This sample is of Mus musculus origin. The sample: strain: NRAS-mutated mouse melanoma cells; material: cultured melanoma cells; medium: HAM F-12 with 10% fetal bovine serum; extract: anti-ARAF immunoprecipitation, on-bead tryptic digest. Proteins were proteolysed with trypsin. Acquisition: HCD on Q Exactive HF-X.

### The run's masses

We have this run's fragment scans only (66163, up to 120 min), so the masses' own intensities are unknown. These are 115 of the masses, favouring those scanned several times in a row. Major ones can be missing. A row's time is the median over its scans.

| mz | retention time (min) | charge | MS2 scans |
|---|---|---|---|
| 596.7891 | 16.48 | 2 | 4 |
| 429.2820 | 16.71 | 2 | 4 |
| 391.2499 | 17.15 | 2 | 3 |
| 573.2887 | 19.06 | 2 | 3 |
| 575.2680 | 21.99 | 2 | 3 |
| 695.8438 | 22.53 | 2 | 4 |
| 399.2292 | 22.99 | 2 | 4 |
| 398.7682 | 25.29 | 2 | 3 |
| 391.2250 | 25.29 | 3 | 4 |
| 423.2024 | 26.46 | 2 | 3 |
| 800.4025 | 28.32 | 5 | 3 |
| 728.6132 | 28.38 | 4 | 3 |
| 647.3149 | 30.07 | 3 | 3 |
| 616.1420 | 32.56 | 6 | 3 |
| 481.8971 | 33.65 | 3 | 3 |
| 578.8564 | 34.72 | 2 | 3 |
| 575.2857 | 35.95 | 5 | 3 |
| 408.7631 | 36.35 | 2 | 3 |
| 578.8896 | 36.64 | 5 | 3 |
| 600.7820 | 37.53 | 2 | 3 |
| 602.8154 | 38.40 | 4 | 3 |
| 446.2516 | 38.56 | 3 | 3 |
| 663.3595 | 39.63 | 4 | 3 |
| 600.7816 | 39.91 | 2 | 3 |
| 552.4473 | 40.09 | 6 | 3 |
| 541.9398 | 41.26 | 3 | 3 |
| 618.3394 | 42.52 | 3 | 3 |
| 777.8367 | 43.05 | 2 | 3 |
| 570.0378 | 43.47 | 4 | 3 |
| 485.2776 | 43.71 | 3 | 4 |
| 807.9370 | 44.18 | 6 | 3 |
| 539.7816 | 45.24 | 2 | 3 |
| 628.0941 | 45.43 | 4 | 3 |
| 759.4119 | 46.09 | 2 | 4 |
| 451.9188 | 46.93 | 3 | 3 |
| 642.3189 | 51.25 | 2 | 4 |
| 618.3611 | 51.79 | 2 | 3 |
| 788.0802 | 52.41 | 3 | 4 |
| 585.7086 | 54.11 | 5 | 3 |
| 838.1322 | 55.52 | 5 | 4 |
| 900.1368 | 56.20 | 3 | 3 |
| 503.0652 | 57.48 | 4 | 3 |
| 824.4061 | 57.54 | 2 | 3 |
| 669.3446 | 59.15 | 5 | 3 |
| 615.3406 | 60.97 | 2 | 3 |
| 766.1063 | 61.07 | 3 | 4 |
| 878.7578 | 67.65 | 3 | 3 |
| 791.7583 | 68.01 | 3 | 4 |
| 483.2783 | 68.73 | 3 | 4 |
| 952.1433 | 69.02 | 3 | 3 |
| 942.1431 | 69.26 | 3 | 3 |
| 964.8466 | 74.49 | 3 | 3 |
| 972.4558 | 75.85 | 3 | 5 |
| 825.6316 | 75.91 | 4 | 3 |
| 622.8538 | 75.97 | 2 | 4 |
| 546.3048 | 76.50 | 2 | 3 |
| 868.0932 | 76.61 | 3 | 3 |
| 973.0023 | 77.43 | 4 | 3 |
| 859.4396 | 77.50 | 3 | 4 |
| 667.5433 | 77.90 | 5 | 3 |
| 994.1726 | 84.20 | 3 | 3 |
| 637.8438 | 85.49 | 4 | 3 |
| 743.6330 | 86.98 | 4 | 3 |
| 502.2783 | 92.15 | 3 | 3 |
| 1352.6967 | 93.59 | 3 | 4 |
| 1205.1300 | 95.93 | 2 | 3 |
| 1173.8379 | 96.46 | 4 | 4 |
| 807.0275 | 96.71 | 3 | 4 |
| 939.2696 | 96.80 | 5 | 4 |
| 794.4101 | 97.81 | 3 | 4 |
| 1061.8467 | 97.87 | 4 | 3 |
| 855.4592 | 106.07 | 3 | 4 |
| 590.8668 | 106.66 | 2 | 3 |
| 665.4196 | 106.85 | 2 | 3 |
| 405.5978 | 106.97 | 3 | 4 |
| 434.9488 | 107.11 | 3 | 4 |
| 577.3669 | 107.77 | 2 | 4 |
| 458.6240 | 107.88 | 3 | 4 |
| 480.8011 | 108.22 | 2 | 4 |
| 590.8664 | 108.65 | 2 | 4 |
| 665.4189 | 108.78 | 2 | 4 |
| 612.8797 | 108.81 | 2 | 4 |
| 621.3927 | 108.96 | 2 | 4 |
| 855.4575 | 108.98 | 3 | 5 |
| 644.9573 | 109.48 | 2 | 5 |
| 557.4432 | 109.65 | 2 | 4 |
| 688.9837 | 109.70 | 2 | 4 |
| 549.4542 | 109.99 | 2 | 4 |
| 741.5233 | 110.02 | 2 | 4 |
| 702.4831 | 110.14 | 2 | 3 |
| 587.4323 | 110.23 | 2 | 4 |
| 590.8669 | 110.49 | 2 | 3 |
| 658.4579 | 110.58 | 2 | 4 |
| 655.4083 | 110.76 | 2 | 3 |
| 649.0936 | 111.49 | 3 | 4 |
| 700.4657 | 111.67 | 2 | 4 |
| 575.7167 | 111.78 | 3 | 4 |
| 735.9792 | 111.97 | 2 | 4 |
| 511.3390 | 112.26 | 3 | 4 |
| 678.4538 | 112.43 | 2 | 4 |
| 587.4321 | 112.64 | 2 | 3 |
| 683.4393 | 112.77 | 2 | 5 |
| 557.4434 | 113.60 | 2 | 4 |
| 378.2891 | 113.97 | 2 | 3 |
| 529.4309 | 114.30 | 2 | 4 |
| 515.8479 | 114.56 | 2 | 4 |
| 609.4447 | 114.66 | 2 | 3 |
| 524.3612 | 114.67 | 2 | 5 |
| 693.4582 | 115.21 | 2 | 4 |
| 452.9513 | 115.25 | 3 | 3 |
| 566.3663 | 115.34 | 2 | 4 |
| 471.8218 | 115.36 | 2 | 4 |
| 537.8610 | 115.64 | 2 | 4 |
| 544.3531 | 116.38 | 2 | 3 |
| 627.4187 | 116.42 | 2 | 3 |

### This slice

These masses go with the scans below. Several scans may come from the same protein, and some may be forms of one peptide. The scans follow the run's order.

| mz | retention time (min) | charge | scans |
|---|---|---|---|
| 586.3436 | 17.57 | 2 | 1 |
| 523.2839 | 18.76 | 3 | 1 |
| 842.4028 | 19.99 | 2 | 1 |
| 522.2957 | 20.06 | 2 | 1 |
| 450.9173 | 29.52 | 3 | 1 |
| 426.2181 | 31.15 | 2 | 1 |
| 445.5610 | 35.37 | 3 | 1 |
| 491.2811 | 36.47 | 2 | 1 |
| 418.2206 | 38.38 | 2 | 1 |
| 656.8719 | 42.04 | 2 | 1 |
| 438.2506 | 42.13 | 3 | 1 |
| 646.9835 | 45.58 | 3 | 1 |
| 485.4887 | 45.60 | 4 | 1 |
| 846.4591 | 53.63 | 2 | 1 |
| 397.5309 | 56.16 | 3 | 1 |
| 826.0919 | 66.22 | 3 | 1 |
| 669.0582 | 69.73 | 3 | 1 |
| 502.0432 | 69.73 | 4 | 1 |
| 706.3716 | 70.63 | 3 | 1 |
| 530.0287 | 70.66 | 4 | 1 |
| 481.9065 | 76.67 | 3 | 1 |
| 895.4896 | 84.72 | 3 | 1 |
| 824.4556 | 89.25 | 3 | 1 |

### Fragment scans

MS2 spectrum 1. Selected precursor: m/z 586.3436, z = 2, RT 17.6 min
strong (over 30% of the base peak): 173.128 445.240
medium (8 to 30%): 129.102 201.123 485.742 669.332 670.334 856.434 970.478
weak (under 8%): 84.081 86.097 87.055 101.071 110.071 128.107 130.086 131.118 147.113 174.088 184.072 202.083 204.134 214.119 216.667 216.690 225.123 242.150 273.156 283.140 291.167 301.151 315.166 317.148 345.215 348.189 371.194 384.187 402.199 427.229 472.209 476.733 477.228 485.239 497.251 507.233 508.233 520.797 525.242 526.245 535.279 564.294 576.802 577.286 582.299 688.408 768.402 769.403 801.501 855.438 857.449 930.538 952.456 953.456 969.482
Candidate peptides:
1) LQEIQERKK (90%)
Fragment annotation: 147.113 y(1) +K | 688.408 y(5) | 801.501 y(6) +I | 930.538 y(7) +E | 242.150 b(2) +LQ | 371.194 b(3) +E | 129.102 y(1)-H2O | 130.086 y(1)-NH3 | 520.797 y(8)-H2O++ | 225.123 b(2)-NH3 | 84.081 immonium K-NH3 | 86.097 immonium L/I | 101.071 immonium Q
Apparently also in the isolation window: TVNSVSHPGSGK, charge 2, m/z 585.30; its peaks: 201.123 b(2) | 204.134 y(2) | 291.167 y(3) | 315.166 b(3) | 348.189 y(4) | 402.199 b(4) | 445.240 y(5) | 582.299 y(6) | 669.332 y(7) | 768.402 y(8) | 855.438 y(9) | 969.482 y(10)

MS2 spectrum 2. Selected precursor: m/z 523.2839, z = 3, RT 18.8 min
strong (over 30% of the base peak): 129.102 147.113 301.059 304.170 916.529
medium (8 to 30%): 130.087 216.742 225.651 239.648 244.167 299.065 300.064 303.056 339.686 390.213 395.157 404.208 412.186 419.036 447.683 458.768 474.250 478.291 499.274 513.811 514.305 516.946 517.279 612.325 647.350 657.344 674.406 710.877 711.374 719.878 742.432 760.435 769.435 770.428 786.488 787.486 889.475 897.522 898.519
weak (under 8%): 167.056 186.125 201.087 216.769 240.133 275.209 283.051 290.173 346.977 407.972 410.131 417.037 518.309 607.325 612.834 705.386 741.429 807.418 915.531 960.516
Candidate peptides:
1) IRAHEAELERTNK via the M+1 peak (99%)
Fragment annotation: 147.113 y(1) +K | 518.309 y(4) +RTN | 647.350 y(5) +E | 760.435 y(6) +L | 889.475 y(7) +E | 960.516 y(8) +A | 478.291 b(4) | 239.648 b(4)++ | 607.325 b(5) +E | 304.170 b(5)++ | 339.686 b(6)++ +A | 807.418 b(7) +E | 404.208 b(7)++ | 710.877 b(12)++ | 129.102 y(1)-H2O | 130.087 y(1)-NH3 | 742.432 y(6)-H2O | 516.946 precursor-H2O+++ | 517.279 precursor-NH3+++ | 711.374 b(12)++ isotope

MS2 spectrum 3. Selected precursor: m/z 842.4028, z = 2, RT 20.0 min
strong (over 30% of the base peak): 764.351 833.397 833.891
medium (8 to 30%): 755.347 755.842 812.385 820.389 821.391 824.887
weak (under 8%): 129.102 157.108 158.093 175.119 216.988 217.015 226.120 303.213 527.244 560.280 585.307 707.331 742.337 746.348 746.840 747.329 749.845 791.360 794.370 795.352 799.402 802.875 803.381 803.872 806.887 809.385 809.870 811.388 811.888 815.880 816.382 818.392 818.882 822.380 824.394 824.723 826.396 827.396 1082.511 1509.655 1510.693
Candidate peptides:
1) RMFGGSGTSSRPSSNR (90%)
Fragment annotation: 175.119 y(1) +R | 560.280 y(5) | 764.351 y(15)++ | 755.347 b(15)++ | 157.108 y(1)-H2O | 158.093 y(1)-NH3 | 755.842 y(15)-NH3++ | 746.348 b(15)-H2O++ | 746.840 b(15)-NH3++ | 833.397 precursor-H2O++ | 833.891 precursor-NH3++

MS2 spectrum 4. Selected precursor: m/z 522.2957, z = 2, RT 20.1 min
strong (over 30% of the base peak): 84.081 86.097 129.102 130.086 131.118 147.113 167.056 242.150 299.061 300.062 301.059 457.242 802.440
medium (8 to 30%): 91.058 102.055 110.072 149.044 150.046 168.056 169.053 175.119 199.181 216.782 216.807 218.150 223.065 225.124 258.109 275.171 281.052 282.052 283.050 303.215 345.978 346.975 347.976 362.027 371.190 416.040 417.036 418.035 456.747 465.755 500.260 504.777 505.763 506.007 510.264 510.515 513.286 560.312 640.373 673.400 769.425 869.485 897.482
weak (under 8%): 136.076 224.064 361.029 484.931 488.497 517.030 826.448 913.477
Against scan 1, this peptide measures about 128.10 Da lighter. Recurring here: scan 1's b(2), b(3) and y(1). Moved by the same mass: that scan's y(5) to 560.312 (y(4) here), y(6) to 673.400 (y(5) here), y(7) to 802.440 (y(6) here).
Candidate peptides:
1) LQEIQERK (99%)
Fragment annotation: 147.113 y(1) +K | 303.215 y(2) +R | 560.312 y(4) +QE | 673.400 y(5) +I | 802.440 y(6) +E | 465.755 y(7)++ +Q | 242.150 b(2) +LQ | 371.190 b(3) +E | 897.482 b(7) | 129.102 y(1)-H2O | 130.086 y(1)-NH3 | 913.477 y(7)-NH3 | 456.747 y(7)-H2O++ | 457.242 y(7)-NH3++ | 225.124 b(2)-NH3 | 869.485 a(7) | 513.286 precursor-H2O++ | 84.081 immonium K-NH3 | 86.097 immonium L/I | 102.055 immonium E

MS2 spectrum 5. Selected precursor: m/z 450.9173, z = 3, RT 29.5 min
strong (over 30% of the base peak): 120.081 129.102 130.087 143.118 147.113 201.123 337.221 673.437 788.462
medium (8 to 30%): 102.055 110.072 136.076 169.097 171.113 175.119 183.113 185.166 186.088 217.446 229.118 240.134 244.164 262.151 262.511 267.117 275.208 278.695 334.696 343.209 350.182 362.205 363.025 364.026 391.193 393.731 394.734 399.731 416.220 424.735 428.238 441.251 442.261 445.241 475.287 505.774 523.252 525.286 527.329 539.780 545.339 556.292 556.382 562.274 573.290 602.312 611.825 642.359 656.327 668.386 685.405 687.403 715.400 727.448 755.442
Candidate peptides:
1) KLREDSFLGSAK (99%)
Fragment annotation: 147.113 y(1) +K | 362.205 y(4) +GSA | 475.287 y(5) +L | 611.825 y(11)++ | 527.329 b(4) | 642.359 b(5) +D | 129.102 y(1)-H2O | 130.087 y(1)-NH3 | 201.123 y(2)-NH3 | 445.241 precursor-NH3+++ | 102.055 immonium E | 120.081 immonium F

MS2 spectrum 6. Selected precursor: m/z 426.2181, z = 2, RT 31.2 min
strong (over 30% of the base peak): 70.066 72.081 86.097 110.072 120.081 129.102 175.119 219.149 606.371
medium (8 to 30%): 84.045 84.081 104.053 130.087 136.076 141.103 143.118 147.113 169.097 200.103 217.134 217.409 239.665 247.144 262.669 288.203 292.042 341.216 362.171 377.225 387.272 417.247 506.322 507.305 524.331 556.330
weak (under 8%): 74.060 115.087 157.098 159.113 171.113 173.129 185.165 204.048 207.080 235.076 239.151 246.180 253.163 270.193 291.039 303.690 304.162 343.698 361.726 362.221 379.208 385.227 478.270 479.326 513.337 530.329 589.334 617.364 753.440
Candidate peptides:
1) M[Oxidation]SSLLER (90%)
Fragment annotation: 175.119 y(1) +R | 304.162 y(2) +E | 417.247 y(3) +L | 530.329 y(4) +L | 617.364 y(5) +S | 235.076 b(2) +M[Oxidation]S | 343.698 y(6)-H2O++ | 207.080 a(2) | 84.045 immonium E-H2O | 86.097 immonium L/I | 104.053 immonium M

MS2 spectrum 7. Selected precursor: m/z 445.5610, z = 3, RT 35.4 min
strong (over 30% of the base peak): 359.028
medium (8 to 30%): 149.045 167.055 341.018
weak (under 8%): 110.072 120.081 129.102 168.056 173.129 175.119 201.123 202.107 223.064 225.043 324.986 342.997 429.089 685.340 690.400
Candidate peptides:
1) KFNM[Oxidation]IPFEHR (60%)
2) anything else (40%)
Fragment annotation: 175.119 y(1) +R | 685.340 y(5) | 110.072 immonium H | 120.081 immonium F

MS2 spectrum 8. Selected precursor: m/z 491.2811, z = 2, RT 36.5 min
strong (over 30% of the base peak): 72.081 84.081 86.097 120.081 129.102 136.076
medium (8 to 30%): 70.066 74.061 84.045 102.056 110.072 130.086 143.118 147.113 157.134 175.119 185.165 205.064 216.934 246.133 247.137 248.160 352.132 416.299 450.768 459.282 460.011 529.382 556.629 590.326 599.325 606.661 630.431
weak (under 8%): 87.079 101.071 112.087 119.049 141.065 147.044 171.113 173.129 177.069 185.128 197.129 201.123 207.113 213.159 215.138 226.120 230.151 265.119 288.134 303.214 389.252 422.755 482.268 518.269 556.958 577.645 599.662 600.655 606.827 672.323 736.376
Candidate peptides:
1) M[Oxidation]GFTILRK (99%)
Fragment annotation: 147.113 y(1) +K | 303.214 y(2) +R | 416.299 y(3) +L | 529.382 y(4) +I | 630.431 y(5) +T | 389.252 y(6)++ +F | 205.064 b(2) +M[Oxidation]G | 352.132 b(3) +F | 129.102 y(1)-H2O | 130.086 y(1)-NH3 | 141.065 b(2)-CH4SO | 288.134 b(3)-CH4SO | 177.069 a(2) | 459.282 precursor-CH4SO++ | 74.061 immonium T | 84.081 immonium K-NH3 | 86.097 immonium L/I | 112.087 immonium R-NH3 | 120.081 immonium F

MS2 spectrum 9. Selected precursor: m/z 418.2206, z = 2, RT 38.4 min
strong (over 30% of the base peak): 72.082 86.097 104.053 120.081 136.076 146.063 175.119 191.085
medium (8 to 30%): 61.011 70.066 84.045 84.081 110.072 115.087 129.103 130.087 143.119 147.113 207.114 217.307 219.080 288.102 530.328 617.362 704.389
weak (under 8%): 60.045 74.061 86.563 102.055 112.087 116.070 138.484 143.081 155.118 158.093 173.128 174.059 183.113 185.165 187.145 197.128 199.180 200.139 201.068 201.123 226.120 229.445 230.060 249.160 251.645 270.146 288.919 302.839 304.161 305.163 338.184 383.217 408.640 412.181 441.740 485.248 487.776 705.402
Compared with scan 6, the neutral mass is about 16.00 Da lighter. Recurring here: that scan's y(1), y(2), y(4) and y(5). Moved by the same mass: scan 6's b(2) to 219.080.
Candidate peptides:
1) MSSLLER (95%)
Fragment annotation: 175.119 y(1) +R | 304.161 y(2) +E | 530.328 y(4) +LL | 617.362 y(5) +S | 704.389 y(6) +S | 219.080 b(2) +MS | 158.093 y(1)-NH3 | 201.068 b(2)-H2O | 288.102 b(3)-H2O | 191.085 a(2) | 173.128 int(SL-CO) | 183.113 int(SL-H2O) | 201.123 int(SL) | 60.045 immonium S | 84.045 immonium E-H2O | 86.097 immonium L/I | 102.055 immonium E | 104.053 immonium M | 112.087 immonium R-NH3

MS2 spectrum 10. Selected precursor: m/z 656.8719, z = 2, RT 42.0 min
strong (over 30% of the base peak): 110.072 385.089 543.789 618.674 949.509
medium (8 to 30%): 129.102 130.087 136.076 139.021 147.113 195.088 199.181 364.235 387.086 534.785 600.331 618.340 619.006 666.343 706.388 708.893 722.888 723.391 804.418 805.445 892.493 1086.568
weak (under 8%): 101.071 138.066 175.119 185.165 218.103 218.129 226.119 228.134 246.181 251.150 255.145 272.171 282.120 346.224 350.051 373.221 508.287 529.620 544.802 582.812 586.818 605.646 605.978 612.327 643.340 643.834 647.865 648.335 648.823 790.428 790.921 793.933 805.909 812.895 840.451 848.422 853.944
Candidate peptides:
1) ILHGSVGYLTPR (99%)
Fragment annotation: 175.119 y(1) +R | 272.171 y(2) +P | 373.221 y(3) +T | 706.388 y(6) +GYL | 892.493 y(8) +SV | 949.509 y(9) +G | 1086.568 y(10) +H | 543.789 y(10)++ | 600.331 y(11)++ +L | 364.235 b(3) +ILH | 508.287 b(5) +GS | 255.145 y(2)-NH3 | 534.785 y(10)-H2O++ | 346.224 b(3)-H2O | 199.181 a(2) | 647.865 precursor-H2O++ | 195.088 int(HG) | 251.150 int(LH) | 282.120 int(HGS) | 110.072 immonium H | 136.076 immonium Y

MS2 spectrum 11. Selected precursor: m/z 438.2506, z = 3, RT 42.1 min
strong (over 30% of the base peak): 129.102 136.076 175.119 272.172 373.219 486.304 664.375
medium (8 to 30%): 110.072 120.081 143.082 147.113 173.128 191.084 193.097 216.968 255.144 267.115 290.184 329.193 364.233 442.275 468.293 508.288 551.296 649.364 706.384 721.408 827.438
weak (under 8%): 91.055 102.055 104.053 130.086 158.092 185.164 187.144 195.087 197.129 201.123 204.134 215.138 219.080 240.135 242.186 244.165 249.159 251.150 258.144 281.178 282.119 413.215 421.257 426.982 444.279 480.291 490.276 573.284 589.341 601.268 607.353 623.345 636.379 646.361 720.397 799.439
The same neutral mass as scan 10, at another charge and at about the same time. Recurring here: that scan's b(3), b(5), y(1), y(2), y(3) and y(6).
Candidate peptides:
1) ILHGSVGYLTPR (99%)
Fragment annotation: 175.119 y(1) +R | 272.172 y(2) +P | 373.219 y(3) +T | 486.304 y(4) +L | 649.364 y(5) +Y | 706.384 y(6) +G | 364.233 b(3) +ILH | 421.257 b(4) +G | 508.288 b(5) +S | 607.353 b(6) +V | 664.375 b(7) +G | 827.438 b(8) +Y | 158.092 y(1)-NH3 | 255.144 y(2)-NH3 | 468.293 y(4)-H2O | 490.276 b(5)-H2O | 589.341 b(6)-H2O | 646.361 b(7)-H2O | 480.291 a(5) | 636.379 a(7) | 799.439 a(8) | 187.144 int(LT-CO) | 195.087 int(HG) | 197.129 int(LT-H2O) | 215.138 int(LT) | 251.150 int(LH) | 282.119 int(HGS) | 110.072 immonium H | 136.076 immonium Y

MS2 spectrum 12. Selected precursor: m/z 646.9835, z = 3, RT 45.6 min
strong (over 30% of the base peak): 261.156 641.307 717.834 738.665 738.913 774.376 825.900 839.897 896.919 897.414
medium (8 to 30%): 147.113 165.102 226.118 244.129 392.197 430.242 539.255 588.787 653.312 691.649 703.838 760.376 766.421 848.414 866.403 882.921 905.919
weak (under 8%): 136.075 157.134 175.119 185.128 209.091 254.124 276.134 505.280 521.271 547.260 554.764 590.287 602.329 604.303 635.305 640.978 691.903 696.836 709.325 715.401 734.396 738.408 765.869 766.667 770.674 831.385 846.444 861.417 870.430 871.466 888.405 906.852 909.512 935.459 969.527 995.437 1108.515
Candidate peptides:
1) NRFEGTRSEVEELMNK (99%)
Fragment annotation: 147.113 y(1) +K | 261.156 y(2) +N | 392.197 y(3) +M | 505.280 y(4) +L | 696.836 y(12)++ | 547.260 b(4) | 539.255 b(9)++ | 588.787 b(10)++ +V | 653.312 b(11)++ +E | 717.834 b(12)++ +E | 774.376 b(13)++ +L | 839.897 b(14)++ +M | 896.919 b(15)++ +N | 244.129 y(2)-NH3 | 825.900 y(14)-H2O++ | 254.124 b(2)-NH3 | 709.325 b(12)-NH3++ | 765.869 b(13)-NH3++ | 831.385 b(14)-NH3++ | 888.405 b(15)-NH3++ | 640.978 precursor-H2O+++ | 641.307 precursor-NH3+++ | 897.414 b(15)++ isotope

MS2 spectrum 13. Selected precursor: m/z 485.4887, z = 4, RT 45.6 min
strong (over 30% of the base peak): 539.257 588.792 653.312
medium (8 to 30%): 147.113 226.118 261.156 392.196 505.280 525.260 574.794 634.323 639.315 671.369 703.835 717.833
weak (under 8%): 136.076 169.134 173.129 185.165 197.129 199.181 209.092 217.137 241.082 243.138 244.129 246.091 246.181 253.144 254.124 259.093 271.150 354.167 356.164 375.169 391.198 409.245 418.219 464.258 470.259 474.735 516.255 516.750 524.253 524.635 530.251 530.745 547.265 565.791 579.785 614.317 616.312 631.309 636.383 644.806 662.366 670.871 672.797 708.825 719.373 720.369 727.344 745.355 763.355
The same neutral mass as scan 12, at another charge and at about the same time. The peaks in common include that scan's b(9)++, b(10)++, b(11)++, b(12)++, y(1), y(2), y(3) and y(4).
Candidate peptides:
1) NRFEGTRSEVEELMNK (99%)
Fragment annotation: 147.113 y(1) +K | 261.156 y(2) +N | 392.196 y(3) +M | 505.280 y(4) +L | 253.144 y(4)++ | 634.323 y(5) +E | 271.150 b(2) +NR | 418.219 b(3) +F | 547.265 b(4) +E | 474.735 b(8)++ | 539.257 b(9)++ +E | 588.792 b(10)++ +V | 653.312 b(11)++ +E | 717.833 b(12)++ +E | 244.129 y(2)-NH3 | 375.169 y(3)-NH3 | 616.312 y(5)-H2O | 745.355 y(6)-H2O | 254.124 b(2)-NH3 | 530.251 b(9)-H2O++ | 530.745 b(9)-NH3++ | 579.785 b(10)-H2O++ | 708.825 b(12)-H2O++ | 241.082 int(EE-H2O) | 246.091 int(MN) | 259.093 int(EE)

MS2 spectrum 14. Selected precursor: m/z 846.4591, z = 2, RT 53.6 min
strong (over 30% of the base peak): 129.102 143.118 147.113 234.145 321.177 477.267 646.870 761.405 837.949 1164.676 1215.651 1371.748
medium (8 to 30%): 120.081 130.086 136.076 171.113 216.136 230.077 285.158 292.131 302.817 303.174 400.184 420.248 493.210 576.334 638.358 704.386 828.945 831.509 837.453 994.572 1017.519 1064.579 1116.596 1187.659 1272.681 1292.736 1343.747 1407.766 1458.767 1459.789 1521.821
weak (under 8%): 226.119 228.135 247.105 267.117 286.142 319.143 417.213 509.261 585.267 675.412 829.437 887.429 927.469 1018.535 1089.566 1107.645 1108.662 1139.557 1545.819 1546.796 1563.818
Candidate peptides:
1) GINDQGLYRVVGVSSK (99%)
Fragment annotation: 147.113 y(1) +K | 234.145 y(2) +S | 321.177 y(3) +S | 420.248 y(4) +V | 477.267 y(5) +G | 576.334 y(6) +V | 675.412 y(7) +V | 831.509 y(8) +R | 994.572 y(9) +Y | 1107.645 y(10) +L | 1164.676 y(11) +G | 1292.736 y(12) +Q | 646.870 y(12)++ | 1407.766 y(13) +D | 704.386 y(13)++ | 1521.821 y(14) +N | 761.405 y(14)++ | 171.113 b(2) +GI | 285.158 b(3) +N | 400.184 b(4) +D | 585.267 b(6) +QG | 1017.519 b(9) +LYR | 509.261 b(9)++ | 1116.596 b(10) +V | 1215.651 b(11) +V | 1272.681 b(12) +G | 1371.748 b(13) +V | 1458.767 b(14) +S | 1545.819 b(15) +S | 129.102 y(1)-H2O | 130.086 y(1)-NH3 | 216.136 y(2)-H2O | 638.358 y(12)-NH3++ | 143.118 a(2) | 1187.659 a(11) | 1343.747 a(13) | 837.453 precursor-H2O++ | 837.949 precursor-NH3++ | 228.135 int(IN) | 230.077 int(ND) | 136.076 immonium Y

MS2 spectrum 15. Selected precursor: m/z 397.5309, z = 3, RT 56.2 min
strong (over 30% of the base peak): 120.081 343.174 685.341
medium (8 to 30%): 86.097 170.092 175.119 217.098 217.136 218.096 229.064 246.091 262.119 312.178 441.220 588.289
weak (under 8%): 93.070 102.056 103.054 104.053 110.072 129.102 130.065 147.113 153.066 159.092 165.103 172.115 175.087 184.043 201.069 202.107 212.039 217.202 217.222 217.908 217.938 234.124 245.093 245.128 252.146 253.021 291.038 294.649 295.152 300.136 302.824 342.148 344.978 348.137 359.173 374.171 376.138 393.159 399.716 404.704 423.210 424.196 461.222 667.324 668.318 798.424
Candidate peptides:
1) FNMIPFEHR (99%)
Fragment annotation: 175.119 y(1) +R | 312.178 y(2) +H | 441.220 y(3) +E | 588.289 y(4) +F | 294.649 y(4)++ | 685.341 y(5) +P | 343.174 y(5)++ | 798.424 y(6) +I | 399.716 y(6)++ | 262.119 b(2) +FN | 393.159 b(3) +M | 295.152 y(2)-NH3 | 423.210 y(3)-H2O | 424.196 y(3)-NH3 | 667.324 y(5)-H2O | 668.318 y(5)-NH3 | 245.093 b(2)-NH3 | 234.124 a(2) | 217.136 int(PF-CO) | 218.096 int(NM-CO) | 245.128 int(PF) | 246.091 int(NM) | 359.173 int(NMI) | 374.171 int(PFE) | 86.097 immonium L/I | 102.056 immonium E | 104.053 immonium M | 110.072 immonium H | 120.081 immonium F

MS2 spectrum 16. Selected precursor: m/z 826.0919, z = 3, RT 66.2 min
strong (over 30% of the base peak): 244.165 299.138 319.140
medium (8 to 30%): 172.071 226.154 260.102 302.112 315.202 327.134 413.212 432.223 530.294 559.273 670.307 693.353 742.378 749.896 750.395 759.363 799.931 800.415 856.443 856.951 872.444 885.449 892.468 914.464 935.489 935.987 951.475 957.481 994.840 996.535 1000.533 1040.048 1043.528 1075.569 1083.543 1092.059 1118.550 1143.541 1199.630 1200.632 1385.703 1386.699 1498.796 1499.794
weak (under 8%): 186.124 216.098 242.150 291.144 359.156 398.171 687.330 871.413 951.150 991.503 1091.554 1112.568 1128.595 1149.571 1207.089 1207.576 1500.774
Candidate peptides:
1) YYASPSDLLDDKTASPIILHEK (60%)
2) anything else (40%)
Fragment annotation: 413.212 y(3) +HEK | 996.535 y(18)++ | 1040.048 y(19)++ +S | 1075.569 y(20)++ +A | 327.134 b(2) +YY | 398.171 b(3) +A | 1092.059 b(20)-H2O++ | 299.138 a(2)
Apparently also in the isolation window: NGFIQSLKDDPSQSANVLGEAQKLNDSQAPK, charge 4, m/z 825.67; its peaks: 172.071 b(2) | 244.165 y(2) | 315.202 y(3) | 319.140 b(3) | 432.223 b(4) | 530.294 y(5) | 759.363 y(7) | 872.444 y(8) | 1118.550 b(10) | 1128.595 y(10) | 1199.630 y(11) | 1385.703 y(13)

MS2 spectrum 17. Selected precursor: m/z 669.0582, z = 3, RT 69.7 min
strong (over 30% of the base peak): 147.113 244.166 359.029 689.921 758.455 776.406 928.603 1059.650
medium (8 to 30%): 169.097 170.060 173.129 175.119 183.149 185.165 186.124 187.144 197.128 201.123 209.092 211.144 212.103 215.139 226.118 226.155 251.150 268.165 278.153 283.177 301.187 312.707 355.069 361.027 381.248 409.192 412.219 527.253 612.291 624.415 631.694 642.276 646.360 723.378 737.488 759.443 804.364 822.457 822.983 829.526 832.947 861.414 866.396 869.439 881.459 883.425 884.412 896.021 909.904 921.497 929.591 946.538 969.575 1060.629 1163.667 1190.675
Candidate peptides:
1) ITFQHPGRVPLILNMIR (99%)
Fragment annotation: 175.119 y(1) +R | 646.360 y(5) | 759.443 y(6) +I | 969.575 y(8) +PL | 689.921 y(12)++ | 758.455 y(13)++ +H | 896.021 y(15)++ +FQ | 946.538 y(16)++ +T | 215.139 b(2) +IT | 197.128 b(2)-H2O | 187.144 a(2)
Apparently also in the isolation window: VIVRFLTVMMK, charge 2, m/z 668.90; its peaks: 147.113 y(1) | 278.153 y(2) | 409.192 y(3) | 829.526 b(7) | 928.603 b(8) | 1190.675 b(10)

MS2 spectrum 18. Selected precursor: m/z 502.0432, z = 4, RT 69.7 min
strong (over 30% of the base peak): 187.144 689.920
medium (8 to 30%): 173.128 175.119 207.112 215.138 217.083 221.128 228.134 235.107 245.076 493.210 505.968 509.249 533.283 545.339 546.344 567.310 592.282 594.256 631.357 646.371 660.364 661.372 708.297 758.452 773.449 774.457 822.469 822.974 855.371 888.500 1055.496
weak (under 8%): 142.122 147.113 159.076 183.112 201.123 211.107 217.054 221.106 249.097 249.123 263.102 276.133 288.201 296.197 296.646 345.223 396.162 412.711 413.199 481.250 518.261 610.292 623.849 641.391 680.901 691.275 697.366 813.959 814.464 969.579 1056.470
Same neutral mass as scan 17, in a different charge state and at about the same time. Recurring here: that scan's b(2), y(1), y(5), y(8), y(12)++ and y(13)++.
Candidate peptides:
1) ITFQHPGRVPLILNMIR (99%)
Fragment annotation: 175.119 y(1) +R | 288.201 y(2) +I | 533.283 y(4) +NM | 646.371 y(5) +L | 969.579 y(8) +PLI | 641.391 y(11)++ +GRV | 689.920 y(12)++ +P | 758.452 y(13)++ +H | 505.968 y(13)+++ | 822.469 y(14)++ +Q | 631.357 y(16)+++ +TF | 215.138 b(2) +IT | 567.310 b(10)++ | 623.849 b(11)++ +L | 813.959 y(14)-NH3++ | 610.292 b(5)-NH3 | 187.144 a(2) | 814.464 y(14)-NH3++ isotope | 822.974 y(14)++ isotope
Apparently also in the isolation window: LNLDSIIGR, charge 2, m/z 500.79; its peaks: 228.134 b(2) | 345.223 y(3) | 545.339 y(5) | 660.364 y(6) | 773.449 y(7)

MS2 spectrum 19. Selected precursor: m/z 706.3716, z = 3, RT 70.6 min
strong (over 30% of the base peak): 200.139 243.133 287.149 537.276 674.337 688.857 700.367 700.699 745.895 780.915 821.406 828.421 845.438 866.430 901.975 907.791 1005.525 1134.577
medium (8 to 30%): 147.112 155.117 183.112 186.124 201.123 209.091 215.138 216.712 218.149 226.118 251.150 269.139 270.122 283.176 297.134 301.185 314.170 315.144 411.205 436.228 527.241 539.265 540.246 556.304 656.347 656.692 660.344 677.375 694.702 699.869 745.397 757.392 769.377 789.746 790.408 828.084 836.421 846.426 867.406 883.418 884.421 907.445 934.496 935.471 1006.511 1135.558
Candidate peptides:
1) QWLEALGGKEALFHTFNR (99%)
Fragment annotation: 436.228 y(3) +FNR | 537.276 y(4) +T | 269.139 y(4)++ | 674.337 y(5) +H | 821.406 y(6) +F | 411.205 y(6)++ | 934.496 y(7) +L | 1005.525 y(8) +A | 1134.577 y(9) +E | 660.344 y(11)++ +GK | 688.857 y(12)++ +G | 745.397 y(13)++ +L | 780.915 y(14)++ +A | 845.438 y(15)++ +E | 901.975 y(16)++ +L | 315.144 b(2) +QW | 836.421 y(15)-H2O++ | 297.134 b(2)-H2O | 539.265 b(4)-H2O | 540.246 b(4)-NH3 | 287.149 a(2) | 700.367 precursor-H2O+++ | 700.699 precursor-NH3+++ | 186.124 int(GK) | 215.138 int(LE-CO) | 243.133 int(LE) | 314.170 int(LEA) | 745.895 y(13)++ isotope

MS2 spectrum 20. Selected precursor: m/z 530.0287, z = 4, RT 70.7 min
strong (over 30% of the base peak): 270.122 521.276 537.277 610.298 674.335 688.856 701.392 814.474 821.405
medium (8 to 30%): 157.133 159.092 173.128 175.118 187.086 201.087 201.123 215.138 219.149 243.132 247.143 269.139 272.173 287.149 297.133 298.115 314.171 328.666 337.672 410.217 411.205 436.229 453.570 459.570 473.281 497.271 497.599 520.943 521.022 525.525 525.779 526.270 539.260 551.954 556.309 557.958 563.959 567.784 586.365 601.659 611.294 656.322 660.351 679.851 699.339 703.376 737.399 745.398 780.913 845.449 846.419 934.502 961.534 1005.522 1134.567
The same neutral mass as scan 19, in a different charge state and at about the same time. Shared peaks include scan 19's y(6), y(6)++, y(8), y(9), y(11)++, y(12)++, y(13)++ and y(14)++.
Candidate peptides:
1) QWLEALGGKEALFHTFNR (99%)
Fragment annotation: 175.118 y(1) +R | 436.229 y(3) +FN | 537.277 y(4) +T | 269.139 y(4)++ | 674.335 y(5) +H | 337.672 y(5)++ | 821.405 y(6) +F | 411.205 y(6)++ | 1005.522 y(8) +AL | 1134.567 y(9) +E | 567.784 y(9)++ | 660.351 y(11)++ +GK | 688.856 y(12)++ +G | 459.570 y(12)+++ | 745.398 y(13)++ +L | 497.271 y(13)+++ | 780.913 y(14)++ +A | 520.943 y(14)+++ | 563.959 y(15)+++ +E | 601.659 y(16)+++ +L | 656.322 y(5)-H2O | 328.666 y(5)-H2O++ | 679.851 y(12)-H2O++ | 297.133 b(2)-H2O | 298.115 b(2)-NH3 | 410.217 b(3)-H2O | 539.260 b(4)-H2O | 610.298 b(5)-H2O | 287.149 a(2) | 525.525 precursor-H2O++++ | 201.087 int(EA) | 215.138 int(LE-CO) | 243.132 int(LE) | 314.171 int(LEA) | 159.092 immonium W | 521.276 y(14)+++ isotope | 525.779 precursor-H2O++++ isotope

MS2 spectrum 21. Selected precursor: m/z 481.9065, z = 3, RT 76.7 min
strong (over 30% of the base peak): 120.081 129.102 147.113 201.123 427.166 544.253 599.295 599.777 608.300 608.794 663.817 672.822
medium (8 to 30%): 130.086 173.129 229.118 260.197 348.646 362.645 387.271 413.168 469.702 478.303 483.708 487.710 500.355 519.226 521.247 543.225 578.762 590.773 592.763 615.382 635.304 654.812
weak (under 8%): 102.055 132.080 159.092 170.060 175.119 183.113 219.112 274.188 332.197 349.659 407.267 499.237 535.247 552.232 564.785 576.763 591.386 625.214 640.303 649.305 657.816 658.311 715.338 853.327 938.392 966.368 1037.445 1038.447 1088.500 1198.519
Candidate peptides:
1) VESLQEEIAFLK + a calcium ion in place of two protons (+37.947 Da) (site open) (90%)
Fragment annotation: 147.113 y(1) +K | 260.197 y(2) +L | 407.267 y(3) +F | 478.303 y(4) +A | 591.386 y(5) +I | 564.785 y(9)++ | 608.300 y(10)++ +S | 672.822 y(11)++ +E | 229.118 b(2) +VE | 853.327 b(7) | 1037.445 b(9) +IA | 129.102 y(1)-H2O | 130.086 y(1)-NH3 | 499.237 y(8)-H2O++ | 599.295 y(10)-H2O++ | 663.817 y(11)-H2O++ | 201.123 a(2) | 219.112 int(AF) | 332.197 int(IAF) | 102.055 immonium E | 120.081 immonium F | 1038.447 b(9) isotope

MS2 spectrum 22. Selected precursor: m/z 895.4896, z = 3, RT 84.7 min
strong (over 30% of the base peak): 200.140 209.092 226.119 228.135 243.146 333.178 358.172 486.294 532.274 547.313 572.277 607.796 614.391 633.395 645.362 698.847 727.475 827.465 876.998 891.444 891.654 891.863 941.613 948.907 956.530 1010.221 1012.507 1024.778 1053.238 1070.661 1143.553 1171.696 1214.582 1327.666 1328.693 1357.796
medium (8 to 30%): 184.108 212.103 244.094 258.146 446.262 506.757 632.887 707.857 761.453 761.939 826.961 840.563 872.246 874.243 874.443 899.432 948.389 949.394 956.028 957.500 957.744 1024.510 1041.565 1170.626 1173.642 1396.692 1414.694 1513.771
Candidate peptides:
1) NLEEQREIMALSVTETLIKPLEK (99%)
Fragment annotation: 486.294 y(4) | 614.391 y(5) +K | 727.475 y(6) +I | 840.563 y(7) +L | 941.613 y(8) +T | 1070.661 y(9) +E | 1171.696 y(10) +T | 1357.796 y(12) +SV | 228.135 b(2) +NL | 899.432 b(7) | 1012.507 b(8) +I | 506.757 b(8)++ | 1143.553 b(9) +M | 572.277 b(9)++ | 1214.582 b(10) +A | 607.796 b(10)++ | 1327.666 b(11) +L | 1414.694 b(12) +S | 707.857 b(12)++ | 1513.771 b(13) +V | 258.146 y(2)-H2O | 1396.692 b(12)-H2O | 698.847 b(12)-H2O++ | 200.140 a(2)

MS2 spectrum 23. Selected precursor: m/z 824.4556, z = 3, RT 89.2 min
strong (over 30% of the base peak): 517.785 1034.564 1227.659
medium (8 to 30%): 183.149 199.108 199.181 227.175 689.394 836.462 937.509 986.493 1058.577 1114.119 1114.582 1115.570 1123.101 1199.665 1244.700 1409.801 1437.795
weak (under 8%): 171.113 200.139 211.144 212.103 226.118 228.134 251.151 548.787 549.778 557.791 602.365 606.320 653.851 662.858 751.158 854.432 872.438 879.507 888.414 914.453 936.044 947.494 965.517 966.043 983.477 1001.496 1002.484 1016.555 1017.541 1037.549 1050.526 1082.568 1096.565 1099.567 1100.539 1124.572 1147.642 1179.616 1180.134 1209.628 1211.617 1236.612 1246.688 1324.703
Candidate peptides:
1) LLEGEESRISLPLPTFSSLNLR (99%)
Fragment annotation: 602.365 y(5) | 689.394 y(6) +S | 836.462 y(7) +F | 937.509 y(8) +T | 1034.564 y(9) +P | 517.785 y(9)++ | 1147.642 y(10) +L | 1244.700 y(11) +P | 1058.577 y(19)++ | 1123.101 y(20)++ +E | 227.175 b(2) +LL | 914.453 b(8) | 1114.582 b(10) +IS | 557.791 b(10)++ | 1227.659 b(11) +L | 1324.703 b(12) +P | 662.858 b(12)++ | 1437.795 b(13) +L | 1016.555 y(9)-H2O | 1017.541 y(9)-NH3 | 1096.565 b(10)-H2O | 548.787 b(10)-H2O++ | 653.851 b(12)-H2O++ | 199.181 a(2) | 1199.665 a(11) | 1409.801 a(13) | 171.113 int(PT-CO) | 183.149 int(LP-CO) | 199.108 int(PT) | 200.139 int(LN-CO) | 211.144 int(LP) | 228.134 int(LN)

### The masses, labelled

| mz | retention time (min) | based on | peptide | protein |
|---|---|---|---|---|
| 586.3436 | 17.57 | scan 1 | LQEIQERKK | Arhgap10 |
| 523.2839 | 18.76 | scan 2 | IRAHEAELERTNK via the M+1 peak | Arhgap10 |
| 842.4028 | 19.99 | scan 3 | RMFGGSGTSSRPSSNR | Vim |
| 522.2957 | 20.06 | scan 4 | LQEIQERK | Arhgap10 |
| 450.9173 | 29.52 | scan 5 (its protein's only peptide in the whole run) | KLREDSFLGSAK | Bbx (rests on one peptide) |
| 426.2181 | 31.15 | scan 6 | M[Oxidation]SSLLER | Med1 |
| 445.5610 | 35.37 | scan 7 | KFNM[Oxidation]IPFEHR (uncertain) | Arhgap10, if the peptide is right |
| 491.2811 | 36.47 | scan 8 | M[Oxidation]GFTILRK | Arhgap10 |
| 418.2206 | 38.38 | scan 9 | MSSLLER | Med1 |
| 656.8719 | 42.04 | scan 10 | ILHGSVGYLTPR | Med1 |
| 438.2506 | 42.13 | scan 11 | ILHGSVGYLTPR | Med1 |
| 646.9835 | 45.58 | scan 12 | NRFEGTRSEVEELMNK | Arhgap10 |
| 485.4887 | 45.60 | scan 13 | NRFEGTRSEVEELMNK | Arhgap10 |
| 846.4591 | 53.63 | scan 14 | GINDQGLYRVVGVSSK | Arhgap10 |
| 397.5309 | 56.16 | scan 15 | FNMIPFEHR | Arhgap10 |
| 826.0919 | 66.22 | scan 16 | YYASPSDLLDDKTASPIILHEK (uncertain) | Med1, if the peptide is right |
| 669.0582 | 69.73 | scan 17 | ITFQHPGRVPLILNMIR | Med1 |
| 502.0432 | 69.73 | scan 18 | ITFQHPGRVPLILNMIR | Med1 |
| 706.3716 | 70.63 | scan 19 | QWLEALGGKEALFHTFNR | Arhgap10 |
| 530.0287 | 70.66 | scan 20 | QWLEALGGKEALFHTFNR | Arhgap10 |
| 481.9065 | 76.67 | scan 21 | VESLQEEIAFLK with a calcium ion in place of two protons (+37.947 Da); the site is not settled | Vim |
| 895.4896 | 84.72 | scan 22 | NLEEQREIMALSVTETLIKPLEK | Arhgap10 |
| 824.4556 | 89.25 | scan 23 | LLEGEESRISLPLPTFSSLNLR | Vim |

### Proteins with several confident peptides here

- Scans 1, 2, 4, 8, 12, 13, 14, 15, 19, 20 and 22: 9 peptides of Rho GTPase-activating protein 10 (Arhgap10, Q6Y5D8). These scans cover residues 22-34, 96-118, 185-193, 237-252, 300-308, 362-379, 394-401 and 410-425 of its 786 residues. Scan 7 may belong here too.
- Scans 3, 21 and 23: 3 peptides of Vimentin (Vim, P20152). These scans cover residues 13-28, 224-235 and 403-424 of its 466 residues.
- Scans 6, 9, 10, 11, 17 and 18: 3 peptides of Mediator of RNA polymerase II transcription subunit 1 (Med1, Q925J9). These scans cover residues 16-22, 203-214 and 396-412 of its 1575 residues. Scan 16 may belong here too.